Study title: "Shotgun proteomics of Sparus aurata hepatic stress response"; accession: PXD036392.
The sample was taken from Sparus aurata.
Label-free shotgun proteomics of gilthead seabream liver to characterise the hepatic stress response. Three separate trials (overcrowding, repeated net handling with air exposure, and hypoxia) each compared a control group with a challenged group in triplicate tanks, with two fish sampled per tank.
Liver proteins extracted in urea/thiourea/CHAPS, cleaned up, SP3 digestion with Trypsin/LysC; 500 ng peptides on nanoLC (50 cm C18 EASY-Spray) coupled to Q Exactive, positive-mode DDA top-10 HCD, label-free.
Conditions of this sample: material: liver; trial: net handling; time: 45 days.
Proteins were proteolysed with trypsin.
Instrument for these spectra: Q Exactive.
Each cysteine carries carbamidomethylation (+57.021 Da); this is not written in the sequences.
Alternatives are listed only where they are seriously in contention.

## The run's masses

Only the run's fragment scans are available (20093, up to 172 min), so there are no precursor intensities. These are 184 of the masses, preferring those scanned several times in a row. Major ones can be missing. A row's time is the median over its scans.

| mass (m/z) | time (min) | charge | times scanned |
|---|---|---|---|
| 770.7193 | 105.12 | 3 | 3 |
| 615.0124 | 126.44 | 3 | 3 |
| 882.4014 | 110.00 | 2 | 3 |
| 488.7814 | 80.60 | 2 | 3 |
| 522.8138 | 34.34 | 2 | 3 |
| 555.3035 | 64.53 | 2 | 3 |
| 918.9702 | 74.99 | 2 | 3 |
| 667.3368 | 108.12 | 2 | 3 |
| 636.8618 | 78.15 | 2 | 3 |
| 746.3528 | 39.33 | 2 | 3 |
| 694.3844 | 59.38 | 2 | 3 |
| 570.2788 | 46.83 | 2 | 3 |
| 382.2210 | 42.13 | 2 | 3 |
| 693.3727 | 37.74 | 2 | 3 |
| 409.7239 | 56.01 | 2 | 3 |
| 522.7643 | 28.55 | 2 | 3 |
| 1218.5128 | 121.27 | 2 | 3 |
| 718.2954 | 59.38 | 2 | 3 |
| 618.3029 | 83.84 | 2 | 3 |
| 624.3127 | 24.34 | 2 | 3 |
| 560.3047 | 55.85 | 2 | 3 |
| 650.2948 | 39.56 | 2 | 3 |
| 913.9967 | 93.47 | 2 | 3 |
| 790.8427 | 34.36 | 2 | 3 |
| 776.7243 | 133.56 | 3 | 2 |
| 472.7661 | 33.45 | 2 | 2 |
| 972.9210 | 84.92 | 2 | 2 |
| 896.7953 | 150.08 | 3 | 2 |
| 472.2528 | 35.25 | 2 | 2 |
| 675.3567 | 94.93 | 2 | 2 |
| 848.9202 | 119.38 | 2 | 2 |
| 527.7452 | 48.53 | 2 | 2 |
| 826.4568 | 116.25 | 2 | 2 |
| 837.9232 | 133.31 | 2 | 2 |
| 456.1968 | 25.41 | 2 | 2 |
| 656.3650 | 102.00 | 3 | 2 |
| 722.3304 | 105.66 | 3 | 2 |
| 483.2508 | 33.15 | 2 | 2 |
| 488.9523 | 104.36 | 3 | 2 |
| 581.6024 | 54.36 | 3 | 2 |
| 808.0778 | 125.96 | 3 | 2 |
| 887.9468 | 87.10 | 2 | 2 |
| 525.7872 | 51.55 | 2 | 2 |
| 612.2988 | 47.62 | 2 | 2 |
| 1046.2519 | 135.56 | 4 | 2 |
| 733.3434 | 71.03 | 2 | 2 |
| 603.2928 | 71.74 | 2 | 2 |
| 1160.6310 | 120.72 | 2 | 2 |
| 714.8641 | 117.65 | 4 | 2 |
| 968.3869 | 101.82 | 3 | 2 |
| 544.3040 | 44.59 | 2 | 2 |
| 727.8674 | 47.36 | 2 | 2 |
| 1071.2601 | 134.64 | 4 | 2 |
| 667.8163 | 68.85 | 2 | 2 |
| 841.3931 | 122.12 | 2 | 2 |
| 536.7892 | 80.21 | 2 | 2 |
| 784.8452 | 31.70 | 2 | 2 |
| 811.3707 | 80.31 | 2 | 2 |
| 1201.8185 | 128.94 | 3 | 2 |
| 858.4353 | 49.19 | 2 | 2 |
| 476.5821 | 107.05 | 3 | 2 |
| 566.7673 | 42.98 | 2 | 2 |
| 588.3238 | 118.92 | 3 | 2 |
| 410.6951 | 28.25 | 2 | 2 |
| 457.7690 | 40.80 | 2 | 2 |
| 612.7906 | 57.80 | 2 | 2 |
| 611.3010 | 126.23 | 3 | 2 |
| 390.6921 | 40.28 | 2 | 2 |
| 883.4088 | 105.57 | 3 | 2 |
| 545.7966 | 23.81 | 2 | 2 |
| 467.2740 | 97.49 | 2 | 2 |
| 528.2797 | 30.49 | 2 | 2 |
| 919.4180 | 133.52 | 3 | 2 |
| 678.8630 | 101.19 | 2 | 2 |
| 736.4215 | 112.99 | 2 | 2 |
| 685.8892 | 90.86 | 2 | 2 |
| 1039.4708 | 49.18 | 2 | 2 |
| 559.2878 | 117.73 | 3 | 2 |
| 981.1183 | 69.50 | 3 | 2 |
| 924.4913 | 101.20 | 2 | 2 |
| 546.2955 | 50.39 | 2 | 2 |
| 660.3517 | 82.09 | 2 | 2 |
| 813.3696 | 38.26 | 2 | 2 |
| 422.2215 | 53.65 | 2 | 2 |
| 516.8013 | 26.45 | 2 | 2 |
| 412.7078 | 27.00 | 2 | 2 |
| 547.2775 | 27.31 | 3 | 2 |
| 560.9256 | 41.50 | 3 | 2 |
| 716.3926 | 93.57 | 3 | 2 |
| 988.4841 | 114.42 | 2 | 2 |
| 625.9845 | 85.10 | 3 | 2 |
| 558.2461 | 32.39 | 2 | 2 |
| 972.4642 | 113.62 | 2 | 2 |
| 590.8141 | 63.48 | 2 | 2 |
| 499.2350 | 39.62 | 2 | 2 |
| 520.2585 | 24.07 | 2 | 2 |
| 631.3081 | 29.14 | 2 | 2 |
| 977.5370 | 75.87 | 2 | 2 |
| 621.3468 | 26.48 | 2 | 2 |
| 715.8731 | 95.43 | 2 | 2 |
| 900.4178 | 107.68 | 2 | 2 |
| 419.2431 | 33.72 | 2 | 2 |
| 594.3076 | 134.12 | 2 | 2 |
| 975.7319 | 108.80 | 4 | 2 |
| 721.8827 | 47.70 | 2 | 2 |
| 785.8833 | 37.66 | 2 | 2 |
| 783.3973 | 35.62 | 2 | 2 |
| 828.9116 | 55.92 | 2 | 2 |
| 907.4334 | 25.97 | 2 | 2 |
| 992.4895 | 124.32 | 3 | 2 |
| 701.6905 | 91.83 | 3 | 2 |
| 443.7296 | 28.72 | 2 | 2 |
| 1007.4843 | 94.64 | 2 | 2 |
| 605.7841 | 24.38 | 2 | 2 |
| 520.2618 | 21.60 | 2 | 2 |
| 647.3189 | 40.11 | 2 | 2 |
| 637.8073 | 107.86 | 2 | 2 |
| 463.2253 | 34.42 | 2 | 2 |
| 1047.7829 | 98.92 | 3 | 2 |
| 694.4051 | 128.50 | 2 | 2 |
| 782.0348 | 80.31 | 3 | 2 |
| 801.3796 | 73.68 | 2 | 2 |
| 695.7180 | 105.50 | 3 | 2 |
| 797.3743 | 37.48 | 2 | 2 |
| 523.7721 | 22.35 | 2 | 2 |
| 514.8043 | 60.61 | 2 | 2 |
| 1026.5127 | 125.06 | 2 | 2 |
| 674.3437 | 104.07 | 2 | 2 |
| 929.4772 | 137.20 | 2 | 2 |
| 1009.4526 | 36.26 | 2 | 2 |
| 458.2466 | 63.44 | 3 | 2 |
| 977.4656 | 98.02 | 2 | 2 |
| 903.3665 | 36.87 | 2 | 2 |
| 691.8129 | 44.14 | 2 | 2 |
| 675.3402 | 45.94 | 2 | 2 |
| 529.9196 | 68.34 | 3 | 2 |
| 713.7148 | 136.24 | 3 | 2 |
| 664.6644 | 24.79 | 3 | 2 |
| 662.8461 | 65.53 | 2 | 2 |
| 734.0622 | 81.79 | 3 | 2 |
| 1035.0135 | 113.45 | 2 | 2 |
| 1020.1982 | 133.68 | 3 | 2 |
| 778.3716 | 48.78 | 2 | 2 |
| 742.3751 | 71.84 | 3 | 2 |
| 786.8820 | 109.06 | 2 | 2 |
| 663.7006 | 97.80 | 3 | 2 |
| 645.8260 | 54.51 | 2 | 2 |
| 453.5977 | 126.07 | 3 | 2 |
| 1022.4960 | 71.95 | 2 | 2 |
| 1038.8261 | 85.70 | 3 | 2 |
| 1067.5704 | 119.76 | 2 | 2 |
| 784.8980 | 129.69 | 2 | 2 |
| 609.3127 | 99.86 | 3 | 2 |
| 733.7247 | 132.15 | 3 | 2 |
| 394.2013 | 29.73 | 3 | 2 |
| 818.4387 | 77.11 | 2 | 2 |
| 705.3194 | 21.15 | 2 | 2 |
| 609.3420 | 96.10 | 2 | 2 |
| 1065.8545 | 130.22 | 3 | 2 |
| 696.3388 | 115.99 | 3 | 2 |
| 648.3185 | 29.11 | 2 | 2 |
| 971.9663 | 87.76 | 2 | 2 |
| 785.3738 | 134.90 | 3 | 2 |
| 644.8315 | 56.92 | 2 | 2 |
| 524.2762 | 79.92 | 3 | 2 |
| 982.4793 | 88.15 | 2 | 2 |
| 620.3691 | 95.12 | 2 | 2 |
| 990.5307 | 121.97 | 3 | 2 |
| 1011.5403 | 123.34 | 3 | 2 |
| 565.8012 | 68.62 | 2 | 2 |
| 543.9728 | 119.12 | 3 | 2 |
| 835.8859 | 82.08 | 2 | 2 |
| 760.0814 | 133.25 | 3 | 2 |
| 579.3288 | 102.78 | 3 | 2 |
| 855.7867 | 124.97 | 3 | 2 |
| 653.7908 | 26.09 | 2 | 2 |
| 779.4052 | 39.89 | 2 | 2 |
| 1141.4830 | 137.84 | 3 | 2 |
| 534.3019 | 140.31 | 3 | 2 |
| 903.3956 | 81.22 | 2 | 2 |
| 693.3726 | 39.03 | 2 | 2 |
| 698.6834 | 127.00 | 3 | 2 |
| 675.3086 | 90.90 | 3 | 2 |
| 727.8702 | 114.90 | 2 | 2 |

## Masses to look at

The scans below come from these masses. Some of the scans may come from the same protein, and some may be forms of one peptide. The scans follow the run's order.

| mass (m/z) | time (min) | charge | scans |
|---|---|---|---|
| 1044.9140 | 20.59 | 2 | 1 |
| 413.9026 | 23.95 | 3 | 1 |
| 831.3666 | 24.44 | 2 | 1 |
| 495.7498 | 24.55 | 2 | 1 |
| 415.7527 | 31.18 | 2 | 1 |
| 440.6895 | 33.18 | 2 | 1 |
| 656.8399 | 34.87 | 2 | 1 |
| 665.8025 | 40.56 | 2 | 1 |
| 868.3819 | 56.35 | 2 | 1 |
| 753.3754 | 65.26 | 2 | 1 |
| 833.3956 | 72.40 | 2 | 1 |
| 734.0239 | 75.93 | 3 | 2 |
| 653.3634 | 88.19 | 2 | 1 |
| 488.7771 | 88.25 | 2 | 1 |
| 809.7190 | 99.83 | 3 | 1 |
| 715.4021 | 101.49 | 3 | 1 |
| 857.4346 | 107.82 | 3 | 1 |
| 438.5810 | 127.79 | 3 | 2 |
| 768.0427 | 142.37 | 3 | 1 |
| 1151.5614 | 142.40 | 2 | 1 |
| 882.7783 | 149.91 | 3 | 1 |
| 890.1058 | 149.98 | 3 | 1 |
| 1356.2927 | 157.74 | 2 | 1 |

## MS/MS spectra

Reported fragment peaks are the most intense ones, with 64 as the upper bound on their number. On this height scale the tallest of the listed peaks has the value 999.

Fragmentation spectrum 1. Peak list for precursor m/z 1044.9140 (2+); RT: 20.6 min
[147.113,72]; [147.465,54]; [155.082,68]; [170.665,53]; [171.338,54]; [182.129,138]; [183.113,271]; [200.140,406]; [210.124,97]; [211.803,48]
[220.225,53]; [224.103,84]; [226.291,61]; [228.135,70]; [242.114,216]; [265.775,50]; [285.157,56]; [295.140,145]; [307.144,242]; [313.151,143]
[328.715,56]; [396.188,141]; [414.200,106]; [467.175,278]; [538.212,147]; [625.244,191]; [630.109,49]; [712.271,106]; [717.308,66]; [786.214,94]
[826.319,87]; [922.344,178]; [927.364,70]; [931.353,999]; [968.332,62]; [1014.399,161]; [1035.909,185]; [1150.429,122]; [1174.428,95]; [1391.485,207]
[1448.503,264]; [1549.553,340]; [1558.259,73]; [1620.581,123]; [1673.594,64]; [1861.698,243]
Best match: QVPGSATGGCCSTNSSACCK
Assignment confidence: 0.99
Lower-ranked matches: n/a
Protein: Arsenite methyltransferase (AS3MT, A0A671TYC6)
Ions assigned:
147.11	y1
155.08	internal PG
200.14	a2
210.12	b2-H2O
224.10	internal PGS-H2O
228.14	b2
242.11	internal PGS
307.14	y2
313.15	internal PGSA
414.20	internal PGSAT
467.18	y3
538.21	y4
625.24	y5
712.27	y6
826.32	y7
922.34	y18-H2O++
927.36	y8
931.35	y18++
1014.40	y9
1035.91	p-H2O++
1174.43	y10
1391.49	y12
1448.50	y13
1549.55	y14
1620.58	y15
1861.70	y18

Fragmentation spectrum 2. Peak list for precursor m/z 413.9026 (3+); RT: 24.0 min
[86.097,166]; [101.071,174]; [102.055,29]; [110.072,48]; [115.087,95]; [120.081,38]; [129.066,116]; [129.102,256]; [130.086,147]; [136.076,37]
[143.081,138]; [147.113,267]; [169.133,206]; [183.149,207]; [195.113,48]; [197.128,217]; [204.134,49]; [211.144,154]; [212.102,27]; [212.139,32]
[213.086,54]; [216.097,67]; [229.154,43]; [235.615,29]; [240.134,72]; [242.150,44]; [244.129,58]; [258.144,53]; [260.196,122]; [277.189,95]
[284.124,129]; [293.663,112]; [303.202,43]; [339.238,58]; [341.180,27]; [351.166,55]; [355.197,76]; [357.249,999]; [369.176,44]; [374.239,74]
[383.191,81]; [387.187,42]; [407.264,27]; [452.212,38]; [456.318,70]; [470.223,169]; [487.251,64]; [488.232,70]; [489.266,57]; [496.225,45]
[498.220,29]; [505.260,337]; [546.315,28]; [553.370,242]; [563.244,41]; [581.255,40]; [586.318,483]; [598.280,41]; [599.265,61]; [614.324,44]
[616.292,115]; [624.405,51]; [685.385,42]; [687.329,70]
Best match: KEETQAPVPLK
Assignment confidence: 0.99
Lower-ranked matches: n/a
Protein: SERPINE1 mRNA binding protein 1a (SERBP1, A0A671W122)
Ions assigned:
86.10	imm(L/I)
101.07	imm(Q)
102.06	imm(E)
129.10	y1-H2O
130.09	y1-NH3
147.11	y1
169.13	internal PV-CO
183.15	internal PL-CO
197.13	internal PV
211.14	internal PL
235.62	b4-H2O++
240.13	b2-H2O
258.14	b2
260.20	y2
277.19	y5++
339.24	y3-H2O
357.25	y3
369.18	b3-H2O
387.19	b3
407.26	internal PVPL
456.32	y4
470.22	b4-H2O
488.23	b4
553.37	y5
598.28	b5-H2O
599.27	b5-NH3
616.29	b5
624.41	y6
687.33	b6
Probable co-eluting peptide: AAVPDAVGK, charge 2, m/z 414.23; its peaks: b2 143.08, y2 204.13, b3 242.15, y3 303.20, y4 374.24, y5 489.27, y6 586.32, y7 685.39

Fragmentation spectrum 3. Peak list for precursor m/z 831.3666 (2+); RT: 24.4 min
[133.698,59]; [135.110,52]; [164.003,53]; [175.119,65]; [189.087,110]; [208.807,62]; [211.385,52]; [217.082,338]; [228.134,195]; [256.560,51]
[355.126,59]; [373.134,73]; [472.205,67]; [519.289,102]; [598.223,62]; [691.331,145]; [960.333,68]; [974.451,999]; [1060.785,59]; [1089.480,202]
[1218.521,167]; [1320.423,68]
Best match: SEVQEDPGEGDGSTVR
Assignment confidence: 0.90
Lower-ranked matches: n/a
Protein: E3 ubiquitin-protein ligase pellino homolog 2-like (LOC115574323, A0A671YNX0)
Ions assigned:
175.12	y1
189.09	a2
217.08	b2
228.13	internal VQ
355.13	internal QED-H2O
373.13	internal QED
472.21	internal VQED
519.29	y5
691.33	y7
974.45	y10
1089.48	y11
1218.52	y12

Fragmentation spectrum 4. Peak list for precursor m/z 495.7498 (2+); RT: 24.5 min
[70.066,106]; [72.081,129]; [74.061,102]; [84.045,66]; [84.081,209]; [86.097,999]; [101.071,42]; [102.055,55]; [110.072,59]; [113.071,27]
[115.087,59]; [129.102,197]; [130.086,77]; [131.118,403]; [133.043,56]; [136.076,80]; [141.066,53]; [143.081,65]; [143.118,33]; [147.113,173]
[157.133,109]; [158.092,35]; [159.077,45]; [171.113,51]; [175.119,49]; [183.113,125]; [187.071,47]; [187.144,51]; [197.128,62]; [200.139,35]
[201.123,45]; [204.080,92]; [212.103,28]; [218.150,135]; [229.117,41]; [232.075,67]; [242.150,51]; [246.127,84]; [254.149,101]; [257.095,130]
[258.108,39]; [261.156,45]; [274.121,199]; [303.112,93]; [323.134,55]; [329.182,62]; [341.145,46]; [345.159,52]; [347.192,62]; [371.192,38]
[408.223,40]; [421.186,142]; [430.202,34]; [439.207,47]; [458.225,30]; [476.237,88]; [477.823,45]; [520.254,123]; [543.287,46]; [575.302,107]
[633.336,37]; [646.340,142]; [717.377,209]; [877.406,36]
Best match: LCAAVEEAK
Assignment confidence: 0.99
Lower-ranked matches: n/a
Protein: APOBEC1 complementation factor (A1CF, A0A671WUU6)
Ions assigned:
72.08	imm(V)
84.05	imm(E-H2O)
84.08	imm(K-NH3)
86.10	imm(L/I)
102.06	imm(E)
115.09	internal AA-CO
129.10	y1-H2O
130.09	y1-NH3
133.04	imm(C(cam))
143.08	internal AA
143.12	internal AV-CO
147.11	y1
171.11	internal AV
200.14	y2-H2O
201.12	y2-NH3
204.08	internal CA-CO
218.15	y2
229.12	internal VE
232.08	internal CA
242.15	internal AAV
246.13	a2
274.12	b2
303.11	internal CAA
329.18	y3-H2O
345.16	b3
347.19	y3
371.19	internal AAVE
430.20	y8-H2O++
439.21	y8++
458.23	y4-H2O
476.24	y4
575.30	y5
646.34	y6
717.38	y7
877.41	y8

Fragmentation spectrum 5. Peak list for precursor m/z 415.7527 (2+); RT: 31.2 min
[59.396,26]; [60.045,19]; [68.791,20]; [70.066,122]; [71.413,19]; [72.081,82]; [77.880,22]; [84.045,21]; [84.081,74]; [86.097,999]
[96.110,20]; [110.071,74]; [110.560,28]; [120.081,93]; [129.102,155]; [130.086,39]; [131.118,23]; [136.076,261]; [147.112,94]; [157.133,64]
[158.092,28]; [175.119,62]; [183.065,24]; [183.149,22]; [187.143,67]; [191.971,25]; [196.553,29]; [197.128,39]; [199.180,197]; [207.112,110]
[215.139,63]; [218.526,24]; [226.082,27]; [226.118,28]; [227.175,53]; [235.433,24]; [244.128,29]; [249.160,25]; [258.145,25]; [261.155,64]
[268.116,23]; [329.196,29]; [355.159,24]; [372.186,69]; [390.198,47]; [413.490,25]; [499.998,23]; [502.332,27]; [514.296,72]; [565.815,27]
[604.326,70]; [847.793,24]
Best match: IITIENK
Assignment confidence: 0.40
Lower-ranked matches: n/a
Protein: Arsenite methyltransferase (AS3MT, A0A671TYC6), if the peptide is right
Ions assigned:
84.05	imm(E-H2O)
84.08	imm(K-NH3)
86.10	imm(L/I)
129.10	y1-H2O
130.09	y1-NH3
147.11	y1
187.14	internal IT-CO
197.13	internal IT-H2O
199.18	a2
215.14	internal IT
227.18	b2
244.13	y2-NH3
261.16	y2
372.19	y3-H2O
390.20	y3
604.33	y5

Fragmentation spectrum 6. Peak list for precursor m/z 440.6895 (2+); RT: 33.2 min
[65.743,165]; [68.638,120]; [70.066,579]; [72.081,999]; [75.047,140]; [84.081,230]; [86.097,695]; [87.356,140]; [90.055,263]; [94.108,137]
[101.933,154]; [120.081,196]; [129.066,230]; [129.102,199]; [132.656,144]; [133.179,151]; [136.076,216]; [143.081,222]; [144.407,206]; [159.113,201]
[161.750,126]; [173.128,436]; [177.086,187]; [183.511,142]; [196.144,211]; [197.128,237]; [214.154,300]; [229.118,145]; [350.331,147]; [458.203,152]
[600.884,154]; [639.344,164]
Best match: no reliable match

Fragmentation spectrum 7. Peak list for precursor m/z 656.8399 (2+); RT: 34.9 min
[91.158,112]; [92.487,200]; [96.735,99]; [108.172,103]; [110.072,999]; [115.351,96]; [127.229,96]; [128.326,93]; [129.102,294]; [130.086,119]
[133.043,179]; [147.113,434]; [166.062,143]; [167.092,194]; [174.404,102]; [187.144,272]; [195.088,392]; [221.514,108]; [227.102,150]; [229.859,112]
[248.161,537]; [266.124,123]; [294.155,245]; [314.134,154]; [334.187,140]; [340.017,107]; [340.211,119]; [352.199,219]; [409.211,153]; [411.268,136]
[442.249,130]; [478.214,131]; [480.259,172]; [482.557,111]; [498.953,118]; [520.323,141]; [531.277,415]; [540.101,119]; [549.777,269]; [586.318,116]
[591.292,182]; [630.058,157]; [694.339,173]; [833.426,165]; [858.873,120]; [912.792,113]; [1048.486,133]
Best match: TLHQEILDDTK
Assignment confidence: 0.99
Lower-ranked matches: n/a
Protein: Annexin (ANXA1, A0A671W6F6)
Ions assigned:
110.07	imm(H)
129.10	y1-H2O
130.09	y1-NH3
147.11	y1
187.14	a2
248.16	y2
266.12	internal HQ
334.19	b3-H2O
352.20	b3
478.21	y4
480.26	b4
549.78	y9++
591.29	y5
833.43	y7
1048.49	b9-NH3
Probable co-eluting peptide: GHVLLHCTPEQYPESAK, charge 3, m/z 655.99; its peaks: b2 195.09, b3 294.16, b5 520.32, y5 531.28, y6 694.34

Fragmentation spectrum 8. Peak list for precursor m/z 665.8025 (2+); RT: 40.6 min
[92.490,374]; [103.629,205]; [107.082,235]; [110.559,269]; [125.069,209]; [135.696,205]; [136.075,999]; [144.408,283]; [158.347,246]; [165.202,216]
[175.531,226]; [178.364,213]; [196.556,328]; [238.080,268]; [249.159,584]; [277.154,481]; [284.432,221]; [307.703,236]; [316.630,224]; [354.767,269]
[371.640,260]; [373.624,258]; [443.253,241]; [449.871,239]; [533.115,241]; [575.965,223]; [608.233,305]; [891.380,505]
Best match: LYYPCQETEK
Assignment confidence: 0.60
Lower-ranked matches: n/a
Protein: Platelet-activating factor acetylhydrolase (PLA2G7, A0A671VME2), if the peptide is right
Ions assigned:
136.08	imm(Y)
249.16	a2
277.15	b2
891.38	y7

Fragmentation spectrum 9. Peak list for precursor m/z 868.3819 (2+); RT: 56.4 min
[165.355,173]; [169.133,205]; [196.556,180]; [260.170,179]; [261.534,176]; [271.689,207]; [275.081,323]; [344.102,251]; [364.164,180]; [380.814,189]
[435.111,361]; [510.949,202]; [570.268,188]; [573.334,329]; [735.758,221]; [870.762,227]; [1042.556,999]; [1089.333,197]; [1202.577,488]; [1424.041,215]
Best match: CNCVCPGTVDTPSLR
Assignment confidence: 0.90
Lower-ranked matches: n/a
Protein: Dehydrogenase/reductase SDR family member 6 (BDH2, A0A671WXL2)
Ions assigned:
275.08	b2
435.11	b3
573.33	y5
1042.56	y10
1202.58	y11

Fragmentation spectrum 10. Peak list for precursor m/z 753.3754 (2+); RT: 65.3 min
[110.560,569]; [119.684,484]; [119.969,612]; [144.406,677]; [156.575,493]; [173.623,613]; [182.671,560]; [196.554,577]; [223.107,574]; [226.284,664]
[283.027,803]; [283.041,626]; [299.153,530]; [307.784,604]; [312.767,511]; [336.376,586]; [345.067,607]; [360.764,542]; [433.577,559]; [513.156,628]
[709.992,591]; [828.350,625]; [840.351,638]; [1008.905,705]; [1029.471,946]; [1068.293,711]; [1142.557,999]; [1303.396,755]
Best match: SYILTCEHDVLR
Assignment confidence: 0.60
Lower-ranked matches: n/a
Protein: Neutral cholesterol ester hydrolase 1 (nceh1a, A0A671WPV2), if the peptide is right
Ions assigned:
223.11	a2
1029.47	y8
1142.56	y9

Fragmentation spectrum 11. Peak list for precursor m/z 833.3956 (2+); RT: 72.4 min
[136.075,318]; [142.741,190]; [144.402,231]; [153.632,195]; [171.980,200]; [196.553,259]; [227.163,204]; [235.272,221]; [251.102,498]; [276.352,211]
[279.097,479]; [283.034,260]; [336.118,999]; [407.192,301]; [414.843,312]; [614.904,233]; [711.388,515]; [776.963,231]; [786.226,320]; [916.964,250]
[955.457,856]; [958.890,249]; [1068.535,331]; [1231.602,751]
Best match: DYGVYLEDQGHTLR
Assignment confidence: 0.90
Lower-ranked matches: n/a
Protein: thioredoxin-dependent peroxiredoxin (PRDX4, A0A671TQ81)
Ions assigned:
136.08	imm(Y)
251.10	a2
279.10	b2
336.12	b3
711.39	y6
955.46	y8
1068.54	y9
1231.60	y10

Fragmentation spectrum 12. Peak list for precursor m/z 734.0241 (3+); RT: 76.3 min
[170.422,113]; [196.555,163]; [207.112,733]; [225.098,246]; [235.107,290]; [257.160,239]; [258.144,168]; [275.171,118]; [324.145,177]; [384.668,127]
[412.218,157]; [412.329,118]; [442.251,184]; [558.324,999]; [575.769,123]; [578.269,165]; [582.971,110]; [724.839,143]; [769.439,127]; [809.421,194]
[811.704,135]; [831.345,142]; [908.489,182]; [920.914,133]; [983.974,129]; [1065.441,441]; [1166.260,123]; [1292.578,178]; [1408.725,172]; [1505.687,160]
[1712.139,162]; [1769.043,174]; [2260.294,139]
Best match: AYFSHWGTDLNVNHPSVQK
Assignment confidence: 0.90
Lower-ranked matches: n/a
Protein: Alpha-1 globin (LOC115576217, Q19LH3)
Ions assigned:
207.11	a2
225.10	internal SH
235.11	b2
257.16	y2-H2O
258.14	y2-NH3
275.17	y2
324.15	internal HW
412.22	internal PSVQ
558.32	y5
809.42	y7
831.35	b7-H2O
908.49	y8
1065.44	b9
1292.58	b11
1408.73	y13
1505.69	b13

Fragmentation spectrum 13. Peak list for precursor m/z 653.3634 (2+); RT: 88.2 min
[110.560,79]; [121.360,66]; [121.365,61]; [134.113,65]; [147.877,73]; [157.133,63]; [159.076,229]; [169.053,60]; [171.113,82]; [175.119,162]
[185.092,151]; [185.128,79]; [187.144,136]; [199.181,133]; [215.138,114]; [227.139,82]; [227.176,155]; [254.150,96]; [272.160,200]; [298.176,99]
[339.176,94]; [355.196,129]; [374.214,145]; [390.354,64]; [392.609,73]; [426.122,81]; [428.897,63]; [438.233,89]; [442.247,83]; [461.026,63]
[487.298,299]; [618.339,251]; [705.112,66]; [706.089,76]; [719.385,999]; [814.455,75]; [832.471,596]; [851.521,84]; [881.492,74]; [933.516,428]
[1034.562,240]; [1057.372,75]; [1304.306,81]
Best match: TGLTTLTMIQAR
Assignment confidence: 0.99
Lower-ranked matches: n/a
Protein: carbonyl reductase (NADPH) (K7P680)
Ions assigned:
159.08	b2
171.11	internal GL
175.12	y1
187.14	internal LT-CO
215.14	internal LT
254.15	b3-H2O
272.16	b3
355.20	b4-H2O
374.21	y3
487.30	y4
618.34	y5
719.39	y6
814.46	y7-H2O
832.47	y7
933.52	y8
1034.56	y9

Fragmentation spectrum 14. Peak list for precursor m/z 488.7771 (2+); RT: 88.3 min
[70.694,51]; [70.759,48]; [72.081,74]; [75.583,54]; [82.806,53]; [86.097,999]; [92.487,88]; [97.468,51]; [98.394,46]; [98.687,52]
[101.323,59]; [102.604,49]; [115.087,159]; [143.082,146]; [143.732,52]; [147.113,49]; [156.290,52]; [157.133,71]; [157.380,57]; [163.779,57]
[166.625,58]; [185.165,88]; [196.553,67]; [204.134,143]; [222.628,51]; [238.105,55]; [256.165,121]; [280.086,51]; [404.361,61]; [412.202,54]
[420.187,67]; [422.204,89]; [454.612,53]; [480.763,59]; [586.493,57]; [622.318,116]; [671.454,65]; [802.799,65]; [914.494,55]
Best match: none found

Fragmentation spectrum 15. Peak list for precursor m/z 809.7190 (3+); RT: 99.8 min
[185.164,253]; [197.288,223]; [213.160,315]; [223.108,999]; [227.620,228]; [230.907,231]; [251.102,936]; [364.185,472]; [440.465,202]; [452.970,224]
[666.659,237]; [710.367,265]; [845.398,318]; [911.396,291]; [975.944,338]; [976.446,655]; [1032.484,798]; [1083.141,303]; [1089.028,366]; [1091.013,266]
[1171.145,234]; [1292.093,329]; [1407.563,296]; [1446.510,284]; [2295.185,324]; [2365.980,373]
Best match: SYILTCEHDVLRDDGLMYAR
Assignment confidence: 0.90
Lower-ranked matches: n/a
Protein: Neutral cholesterol ester hydrolase 1 (nceh1a, A0A671WPV2)
Ions assigned:
185.16	internal VL-CO
213.16	internal VL
223.11	a2
251.10	b2
364.19	b3
710.37	y6
845.40	y14++
975.94	y16++
976.45	y16++ M+1
1032.48	y17++
1089.03	y18++

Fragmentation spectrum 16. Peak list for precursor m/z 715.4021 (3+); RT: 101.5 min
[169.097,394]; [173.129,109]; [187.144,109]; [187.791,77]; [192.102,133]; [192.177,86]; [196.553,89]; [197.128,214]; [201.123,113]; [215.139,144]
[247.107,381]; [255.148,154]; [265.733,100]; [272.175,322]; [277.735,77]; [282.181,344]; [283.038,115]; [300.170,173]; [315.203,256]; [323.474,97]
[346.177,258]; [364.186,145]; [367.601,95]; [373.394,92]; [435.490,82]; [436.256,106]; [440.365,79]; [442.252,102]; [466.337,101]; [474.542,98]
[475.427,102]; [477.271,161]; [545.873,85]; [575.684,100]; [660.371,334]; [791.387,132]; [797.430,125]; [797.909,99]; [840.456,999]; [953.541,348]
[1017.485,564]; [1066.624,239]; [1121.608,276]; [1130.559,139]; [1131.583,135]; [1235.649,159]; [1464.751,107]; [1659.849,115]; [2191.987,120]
Best match: ITIPALATQNPNIHPFTPAK
Assignment confidence: 0.90
Lower-ranked matches: n/a
Protein: APOBEC1 complementation factor (A1CF, A0A671WUU6)
Ions assigned:
187.14	a2
197.13	b2-H2O
201.12	y2-NH3
215.14	b2
282.18	internal IPA
315.20	y3
346.18	internal PFT
660.37	y6
797.43	y7
1121.61	y10
1235.65	y11
1464.75	y13
Probable co-eluting peptide: YTVIIPEQLTPR, charge 2, m/z 715.40; its peaks: b3 364.19, b4 477.27, y7 840.46, y8 953.54, y9 1066.62

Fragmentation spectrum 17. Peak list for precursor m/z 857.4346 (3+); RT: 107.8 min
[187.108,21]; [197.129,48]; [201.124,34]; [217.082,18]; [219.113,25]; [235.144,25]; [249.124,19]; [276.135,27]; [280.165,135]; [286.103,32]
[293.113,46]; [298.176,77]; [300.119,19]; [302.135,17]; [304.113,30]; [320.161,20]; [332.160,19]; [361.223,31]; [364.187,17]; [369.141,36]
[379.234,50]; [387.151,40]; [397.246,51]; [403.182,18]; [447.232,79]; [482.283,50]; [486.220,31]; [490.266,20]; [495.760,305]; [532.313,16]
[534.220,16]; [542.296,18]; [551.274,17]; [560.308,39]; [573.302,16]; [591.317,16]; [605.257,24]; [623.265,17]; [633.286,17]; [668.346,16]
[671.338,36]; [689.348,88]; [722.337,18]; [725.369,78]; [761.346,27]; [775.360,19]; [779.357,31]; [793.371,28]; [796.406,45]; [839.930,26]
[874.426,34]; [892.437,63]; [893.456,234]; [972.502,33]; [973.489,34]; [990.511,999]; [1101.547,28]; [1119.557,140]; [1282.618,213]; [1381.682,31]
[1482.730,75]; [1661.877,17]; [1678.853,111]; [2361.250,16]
Best match: VSDTTFAGIPVTVYEPPAGGEGHLR
Assignment confidence: 0.99
Lower-ranked matches: n/a
Protein: Neutral cholesterol ester hydrolase 1 (nceh1a, A0A671WPV2)
Ions assigned:
187.11	b2
197.13	internal PV
201.12	internal VT
217.08	internal DT
219.11	internal FA
249.12	internal TF
276.14	internal FAG
280.17	internal PVT-H2O
286.10	internal SDT-H2O
293.11	internal YE
298.18	internal PVT
302.14	b3
304.11	internal SDT
320.16	internal TFA
364.19	internal TVY
397.25	internal PVTV
403.18	b4
447.23	y9++
482.28	y4
486.22	b5-H2O
495.76	y10++
551.27	y11-H2O++
560.31	internal PVTVY
633.29	b6-H2O
668.35	y6
689.35	internal PVTVYE
722.34	b7
725.37	y7
761.35	b8-H2O
779.36	b8
796.41	y8
839.93	y16++
874.43	b9-H2O
892.44	b9
893.46	y9
972.50	y10-H2O
973.49	y10-NH3
990.51	y10
1101.55	y11-H2O
1119.56	y11
1282.62	y12
1381.68	y13
1482.73	y14
1678.85	y16

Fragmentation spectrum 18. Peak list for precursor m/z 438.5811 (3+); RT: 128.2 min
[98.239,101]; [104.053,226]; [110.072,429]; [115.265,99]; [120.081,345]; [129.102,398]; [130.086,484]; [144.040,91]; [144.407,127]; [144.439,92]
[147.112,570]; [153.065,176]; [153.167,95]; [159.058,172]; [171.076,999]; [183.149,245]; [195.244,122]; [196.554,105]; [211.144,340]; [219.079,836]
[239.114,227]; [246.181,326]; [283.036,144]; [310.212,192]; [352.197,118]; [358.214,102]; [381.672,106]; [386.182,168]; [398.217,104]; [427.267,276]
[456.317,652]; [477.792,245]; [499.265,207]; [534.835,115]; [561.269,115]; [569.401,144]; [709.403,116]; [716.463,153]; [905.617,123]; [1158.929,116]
Best match: DMLTHFLPLVK
Assignment confidence: 0.99
Lower-ranked matches: n/a
Protein: carbonyl reductase (NADPH) (K7P680)
Ions assigned:
104.05	imm(M)
110.07	imm(H)
120.08	imm(F)
129.10	y1-H2O
130.09	y1-NH3
147.11	y1
183.15	internal LP-CO
211.14	internal LP
219.08	a2
239.11	internal TH
246.18	y2
310.21	internal PLV
352.20	internal LTH
358.21	internal FLP
386.18	internal THF
398.22	internal HFL
427.27	y7++
456.32	y4
477.79	y8++
499.27	internal LTHF
569.40	y5
716.46	y6

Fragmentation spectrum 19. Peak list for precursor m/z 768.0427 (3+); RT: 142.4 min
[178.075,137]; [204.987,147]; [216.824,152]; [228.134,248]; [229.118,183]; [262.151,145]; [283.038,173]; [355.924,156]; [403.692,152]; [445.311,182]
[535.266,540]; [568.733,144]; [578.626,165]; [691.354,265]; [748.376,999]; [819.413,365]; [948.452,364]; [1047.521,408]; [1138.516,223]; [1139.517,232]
Best match: VQGTGPDWVDTVVEAGGVLCSR
Assignment confidence: 0.90
Lower-ranked matches: n/a
Protein: Pyruvate kinase (PKLR, A0A671X2A5)
Ions assigned:
228.13	b2
229.12	internal VE
262.15	y2
535.27	y4
691.35	y6
748.38	y7
819.41	y8
948.45	y9
1047.52	y10
1138.52	b11-H2O
1139.52	b11-H2O M+1

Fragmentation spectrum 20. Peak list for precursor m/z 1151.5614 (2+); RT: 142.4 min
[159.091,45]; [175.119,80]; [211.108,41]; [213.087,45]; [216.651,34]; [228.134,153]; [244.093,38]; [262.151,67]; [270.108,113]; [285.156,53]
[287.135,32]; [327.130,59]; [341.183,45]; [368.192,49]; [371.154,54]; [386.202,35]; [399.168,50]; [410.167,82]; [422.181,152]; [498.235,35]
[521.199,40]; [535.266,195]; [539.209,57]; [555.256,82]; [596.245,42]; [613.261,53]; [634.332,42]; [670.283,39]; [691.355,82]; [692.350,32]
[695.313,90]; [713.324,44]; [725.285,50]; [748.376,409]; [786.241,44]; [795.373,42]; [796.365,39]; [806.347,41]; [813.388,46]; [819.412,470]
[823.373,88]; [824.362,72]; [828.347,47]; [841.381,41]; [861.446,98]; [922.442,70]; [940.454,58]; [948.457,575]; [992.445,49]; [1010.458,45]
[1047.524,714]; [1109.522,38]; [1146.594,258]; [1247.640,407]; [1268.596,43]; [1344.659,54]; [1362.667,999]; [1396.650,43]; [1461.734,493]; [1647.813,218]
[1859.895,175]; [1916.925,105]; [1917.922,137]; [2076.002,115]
The same neutral mass as scan 19, at another charge and at about the same time. The peaks in common include that scan's b2, y2, y4, y6, y7, y8, y9 and y10.
Best match: VQGTGPDWVDTVVEAGGVLCSR
Assignment confidence: 0.99
Lower-ranked matches: n/a
Protein: Pyruvate kinase (PKLR, A0A671X2A5)
Ions assigned:
159.09	imm(W)
175.12	y1
211.11	b2-NH3
213.09	internal PD
228.13	b2
262.15	y2
270.11	internal GPD
285.16	b3
287.14	internal QGT
368.19	b4-H2O
371.15	internal TGPD
386.20	b4
399.17	internal PDW
422.18	y3
498.24	internal PDWV
535.27	y4
613.26	internal PDWVD
634.33	y5
691.36	y6
748.38	y7
813.39	a8
819.41	y8
823.37	b8-H2O
824.36	b8-NH3
841.38	b8
922.44	b9-H2O
940.45	b9
948.46	y9
1047.52	y10
1146.59	y11
1247.64	y12
1344.66	y13-H2O
1362.67	y13
1461.73	y14
1647.81	y15
1859.90	y17
1916.93	y18
1917.92	y18 M+1

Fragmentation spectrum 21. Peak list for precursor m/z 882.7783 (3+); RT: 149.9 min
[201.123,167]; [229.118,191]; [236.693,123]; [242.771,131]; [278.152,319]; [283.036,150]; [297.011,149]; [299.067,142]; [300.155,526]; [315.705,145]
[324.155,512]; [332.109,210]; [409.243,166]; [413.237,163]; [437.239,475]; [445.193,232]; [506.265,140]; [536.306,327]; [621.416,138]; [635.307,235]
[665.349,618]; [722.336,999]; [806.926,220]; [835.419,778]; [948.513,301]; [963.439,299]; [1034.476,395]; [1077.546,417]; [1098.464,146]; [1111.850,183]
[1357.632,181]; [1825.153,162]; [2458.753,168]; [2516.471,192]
Best match: ALDLYSDNAAPPELVEILSEDIMK
Assignment confidence: 0.99
Lower-ranked matches: n/a
Protein: Protein disulfide-isomerase A6 (PDIA6, A0A671WDS1)
Ions assigned:
201.12	internal LS
229.12	internal LD
278.15	y2
300.16	b3
324.16	internal PPE
332.11	internal SED
413.24	b4
437.24	internal PPEL
445.19	internal LSED
506.27	y4
536.31	internal PPELV
635.31	y5
665.35	internal PPELVE
722.34	y6
806.93	y14++
835.42	y7
963.44	b9
1034.48	b10
1077.55	y9
1357.63	b13

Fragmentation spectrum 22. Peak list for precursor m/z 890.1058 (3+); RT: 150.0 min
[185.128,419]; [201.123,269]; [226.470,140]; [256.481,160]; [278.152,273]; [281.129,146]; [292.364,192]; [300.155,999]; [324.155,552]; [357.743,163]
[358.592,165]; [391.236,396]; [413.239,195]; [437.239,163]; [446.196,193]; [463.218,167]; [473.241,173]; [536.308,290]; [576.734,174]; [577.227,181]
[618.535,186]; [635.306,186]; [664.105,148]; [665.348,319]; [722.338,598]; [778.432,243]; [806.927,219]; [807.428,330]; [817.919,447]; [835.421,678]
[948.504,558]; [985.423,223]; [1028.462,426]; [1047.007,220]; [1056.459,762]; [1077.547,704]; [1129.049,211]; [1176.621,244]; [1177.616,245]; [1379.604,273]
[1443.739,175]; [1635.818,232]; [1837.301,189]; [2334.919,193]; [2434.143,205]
Against scan 21, this peptide measures about 21.98 Da heavier. The peaks in common include scan 21's b3, b4, y2, y5, y6, y7, y9 and y14++. Shifted by that mass: that scan's b9 to 985.42, b10 to 1056.46, b13 to 1379.60.
Best match: ALDLYSDNAAPPELVEILSEDIMK plus a sodium ion in place of a proton (+21.982 Da), site not determined
Assignment confidence: 0.90
Lower-ranked matches: n/a
Protein: Protein disulfide-isomerase A6 (PDIA6, A0A671WDS1)
Ions assigned:
185.13	b2
201.12	internal LS
278.15	y2
300.16	b3
324.16	internal PPE
391.24	y3
413.24	b4
437.24	internal PPEL
536.31	internal PPELV
635.31	y5
665.35	internal PPELVE
722.34	y6
806.93	y14++
807.43	y14++ M+1
835.42	y7
948.50	y8
985.42	b9
1028.46	a10
1047.01	y19++
1056.46	b10
1077.55	y9
1176.62	y10
1177.62	y10 M+1
1379.60	b13

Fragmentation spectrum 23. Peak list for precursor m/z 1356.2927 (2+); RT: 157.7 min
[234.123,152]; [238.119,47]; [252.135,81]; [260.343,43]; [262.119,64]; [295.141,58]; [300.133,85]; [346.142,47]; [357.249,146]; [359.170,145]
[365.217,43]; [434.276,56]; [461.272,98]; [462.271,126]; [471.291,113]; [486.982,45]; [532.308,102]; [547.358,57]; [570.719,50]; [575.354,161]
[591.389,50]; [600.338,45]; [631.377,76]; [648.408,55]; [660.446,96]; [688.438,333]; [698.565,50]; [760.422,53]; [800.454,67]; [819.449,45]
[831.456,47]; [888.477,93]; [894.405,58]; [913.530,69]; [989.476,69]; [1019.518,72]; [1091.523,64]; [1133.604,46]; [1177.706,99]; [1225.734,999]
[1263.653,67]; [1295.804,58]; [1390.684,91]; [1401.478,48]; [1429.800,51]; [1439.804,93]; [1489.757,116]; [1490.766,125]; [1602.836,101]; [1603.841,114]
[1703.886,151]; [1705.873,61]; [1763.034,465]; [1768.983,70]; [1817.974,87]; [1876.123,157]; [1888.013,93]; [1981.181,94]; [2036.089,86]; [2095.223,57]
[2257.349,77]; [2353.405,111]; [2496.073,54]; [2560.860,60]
Best match: NFPPGPIILPILGNILELSLENPLK
Assignment confidence: 0.90
Lower-ranked matches: n/a
Protein: Cytochrome P450 2F2-like (LOC115585903, A0A671VJE1)
Ions assigned:
234.12	a2
252.14	internal PPG
262.12	b2
357.25	y3
359.17	b3
365.22	internal PGPI
462.27	internal PPGPI
471.29	y4
575.35	internal PPGPII
591.39	internal PGPIIL
600.34	y5
800.45	y7
819.45	b8-NH3
913.53	y8
1225.73	y23++
1439.80	y13
1763.03	y16
1876.12	y17
2095.22	b20-NH3
2353.41	y22

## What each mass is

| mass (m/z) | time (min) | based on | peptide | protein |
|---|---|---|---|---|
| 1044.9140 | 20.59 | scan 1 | QVPGSATGGCCSTNSSACCK | AS3MT |
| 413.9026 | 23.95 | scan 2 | KEETQAPVPLK | SERBP1 |
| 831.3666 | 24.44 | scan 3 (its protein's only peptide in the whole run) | SEVQEDPGEGDGSTVR | E3 ubiquitin-protein ligase pellino homolog 2-like (A0A671YNX0) (rests on one peptide) |
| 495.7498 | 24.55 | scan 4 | LCAAVEEAK | A1CF |
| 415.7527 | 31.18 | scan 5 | IITIENK (only a guess) | AS3MT, if the peptide is right |
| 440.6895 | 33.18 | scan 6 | unlabelled | - |
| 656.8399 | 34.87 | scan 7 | TLHQEILDDTK | ANXA1 |
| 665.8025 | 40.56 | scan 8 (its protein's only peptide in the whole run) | LYYPCQETEK (uncertain) | PLA2G7, if the peptide is right (rests on one peptide) |
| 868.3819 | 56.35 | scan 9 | CNCVCPGTVDTPSLR | BDH2 |
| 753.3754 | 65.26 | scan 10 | SYILTCEHDVLR (uncertain) | nceh1a, if the peptide is right |
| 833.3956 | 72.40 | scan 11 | DYGVYLEDQGHTLR | PRDX4 |
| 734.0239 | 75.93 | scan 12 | AYFSHWGTDLNVNHPSVQK | Alpha-1 globin (Q19LH3) |
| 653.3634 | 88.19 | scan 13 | TGLTTLTMIQAR | carbonyl reductase (NADPH) (K7P680) |
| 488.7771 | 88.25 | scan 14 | unlabelled | - |
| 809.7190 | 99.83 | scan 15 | SYILTCEHDVLRDDGLMYAR | nceh1a |
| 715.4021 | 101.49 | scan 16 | ITIPALATQNPNIHPFTPAK | A1CF |
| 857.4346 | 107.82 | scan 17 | VSDTTFAGIPVTVYEPPAGGEGHLR | nceh1a |
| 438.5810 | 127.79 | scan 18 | DMLTHFLPLVK | carbonyl reductase (NADPH) (K7P680) |
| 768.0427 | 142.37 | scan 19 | VQGTGPDWVDTVVEAGGVLCSR | PKLR |
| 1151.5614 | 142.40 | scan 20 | VQGTGPDWVDTVVEAGGVLCSR | PKLR |
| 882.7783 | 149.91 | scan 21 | ALDLYSDNAAPPELVEILSEDIMK | PDIA6 |
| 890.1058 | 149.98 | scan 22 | ALDLYSDNAAPPELVEILSEDIMK + a sodium ion in place of a proton (+21.982 Da) (site open) | PDIA6 |
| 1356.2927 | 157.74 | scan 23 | NFPPGPIILPILGNILELSLENPLK | Cytochrome P450 2F2-like (A0A671VJE1) |

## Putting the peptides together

- Scans 4 and 16: 2 peptides of APOBEC1 complementation factor (A1CF, A0A671WUU6). These scans cover residues 505-533 of its 619 residues.
- Scans 13 and 18: 2 peptides of carbonyl reductase (NADPH) (K7P680). These scans cover residues 118-128 and 197-208 of its 275 residues.
- Scans 15 and 17: 2 peptides of Neutral cholesterol ester hydrolase 1 (nceh1a, A0A671WPV2). These scans cover residues 92-116 and 347-366 of its 415 residues. Scan 10 may belong here too.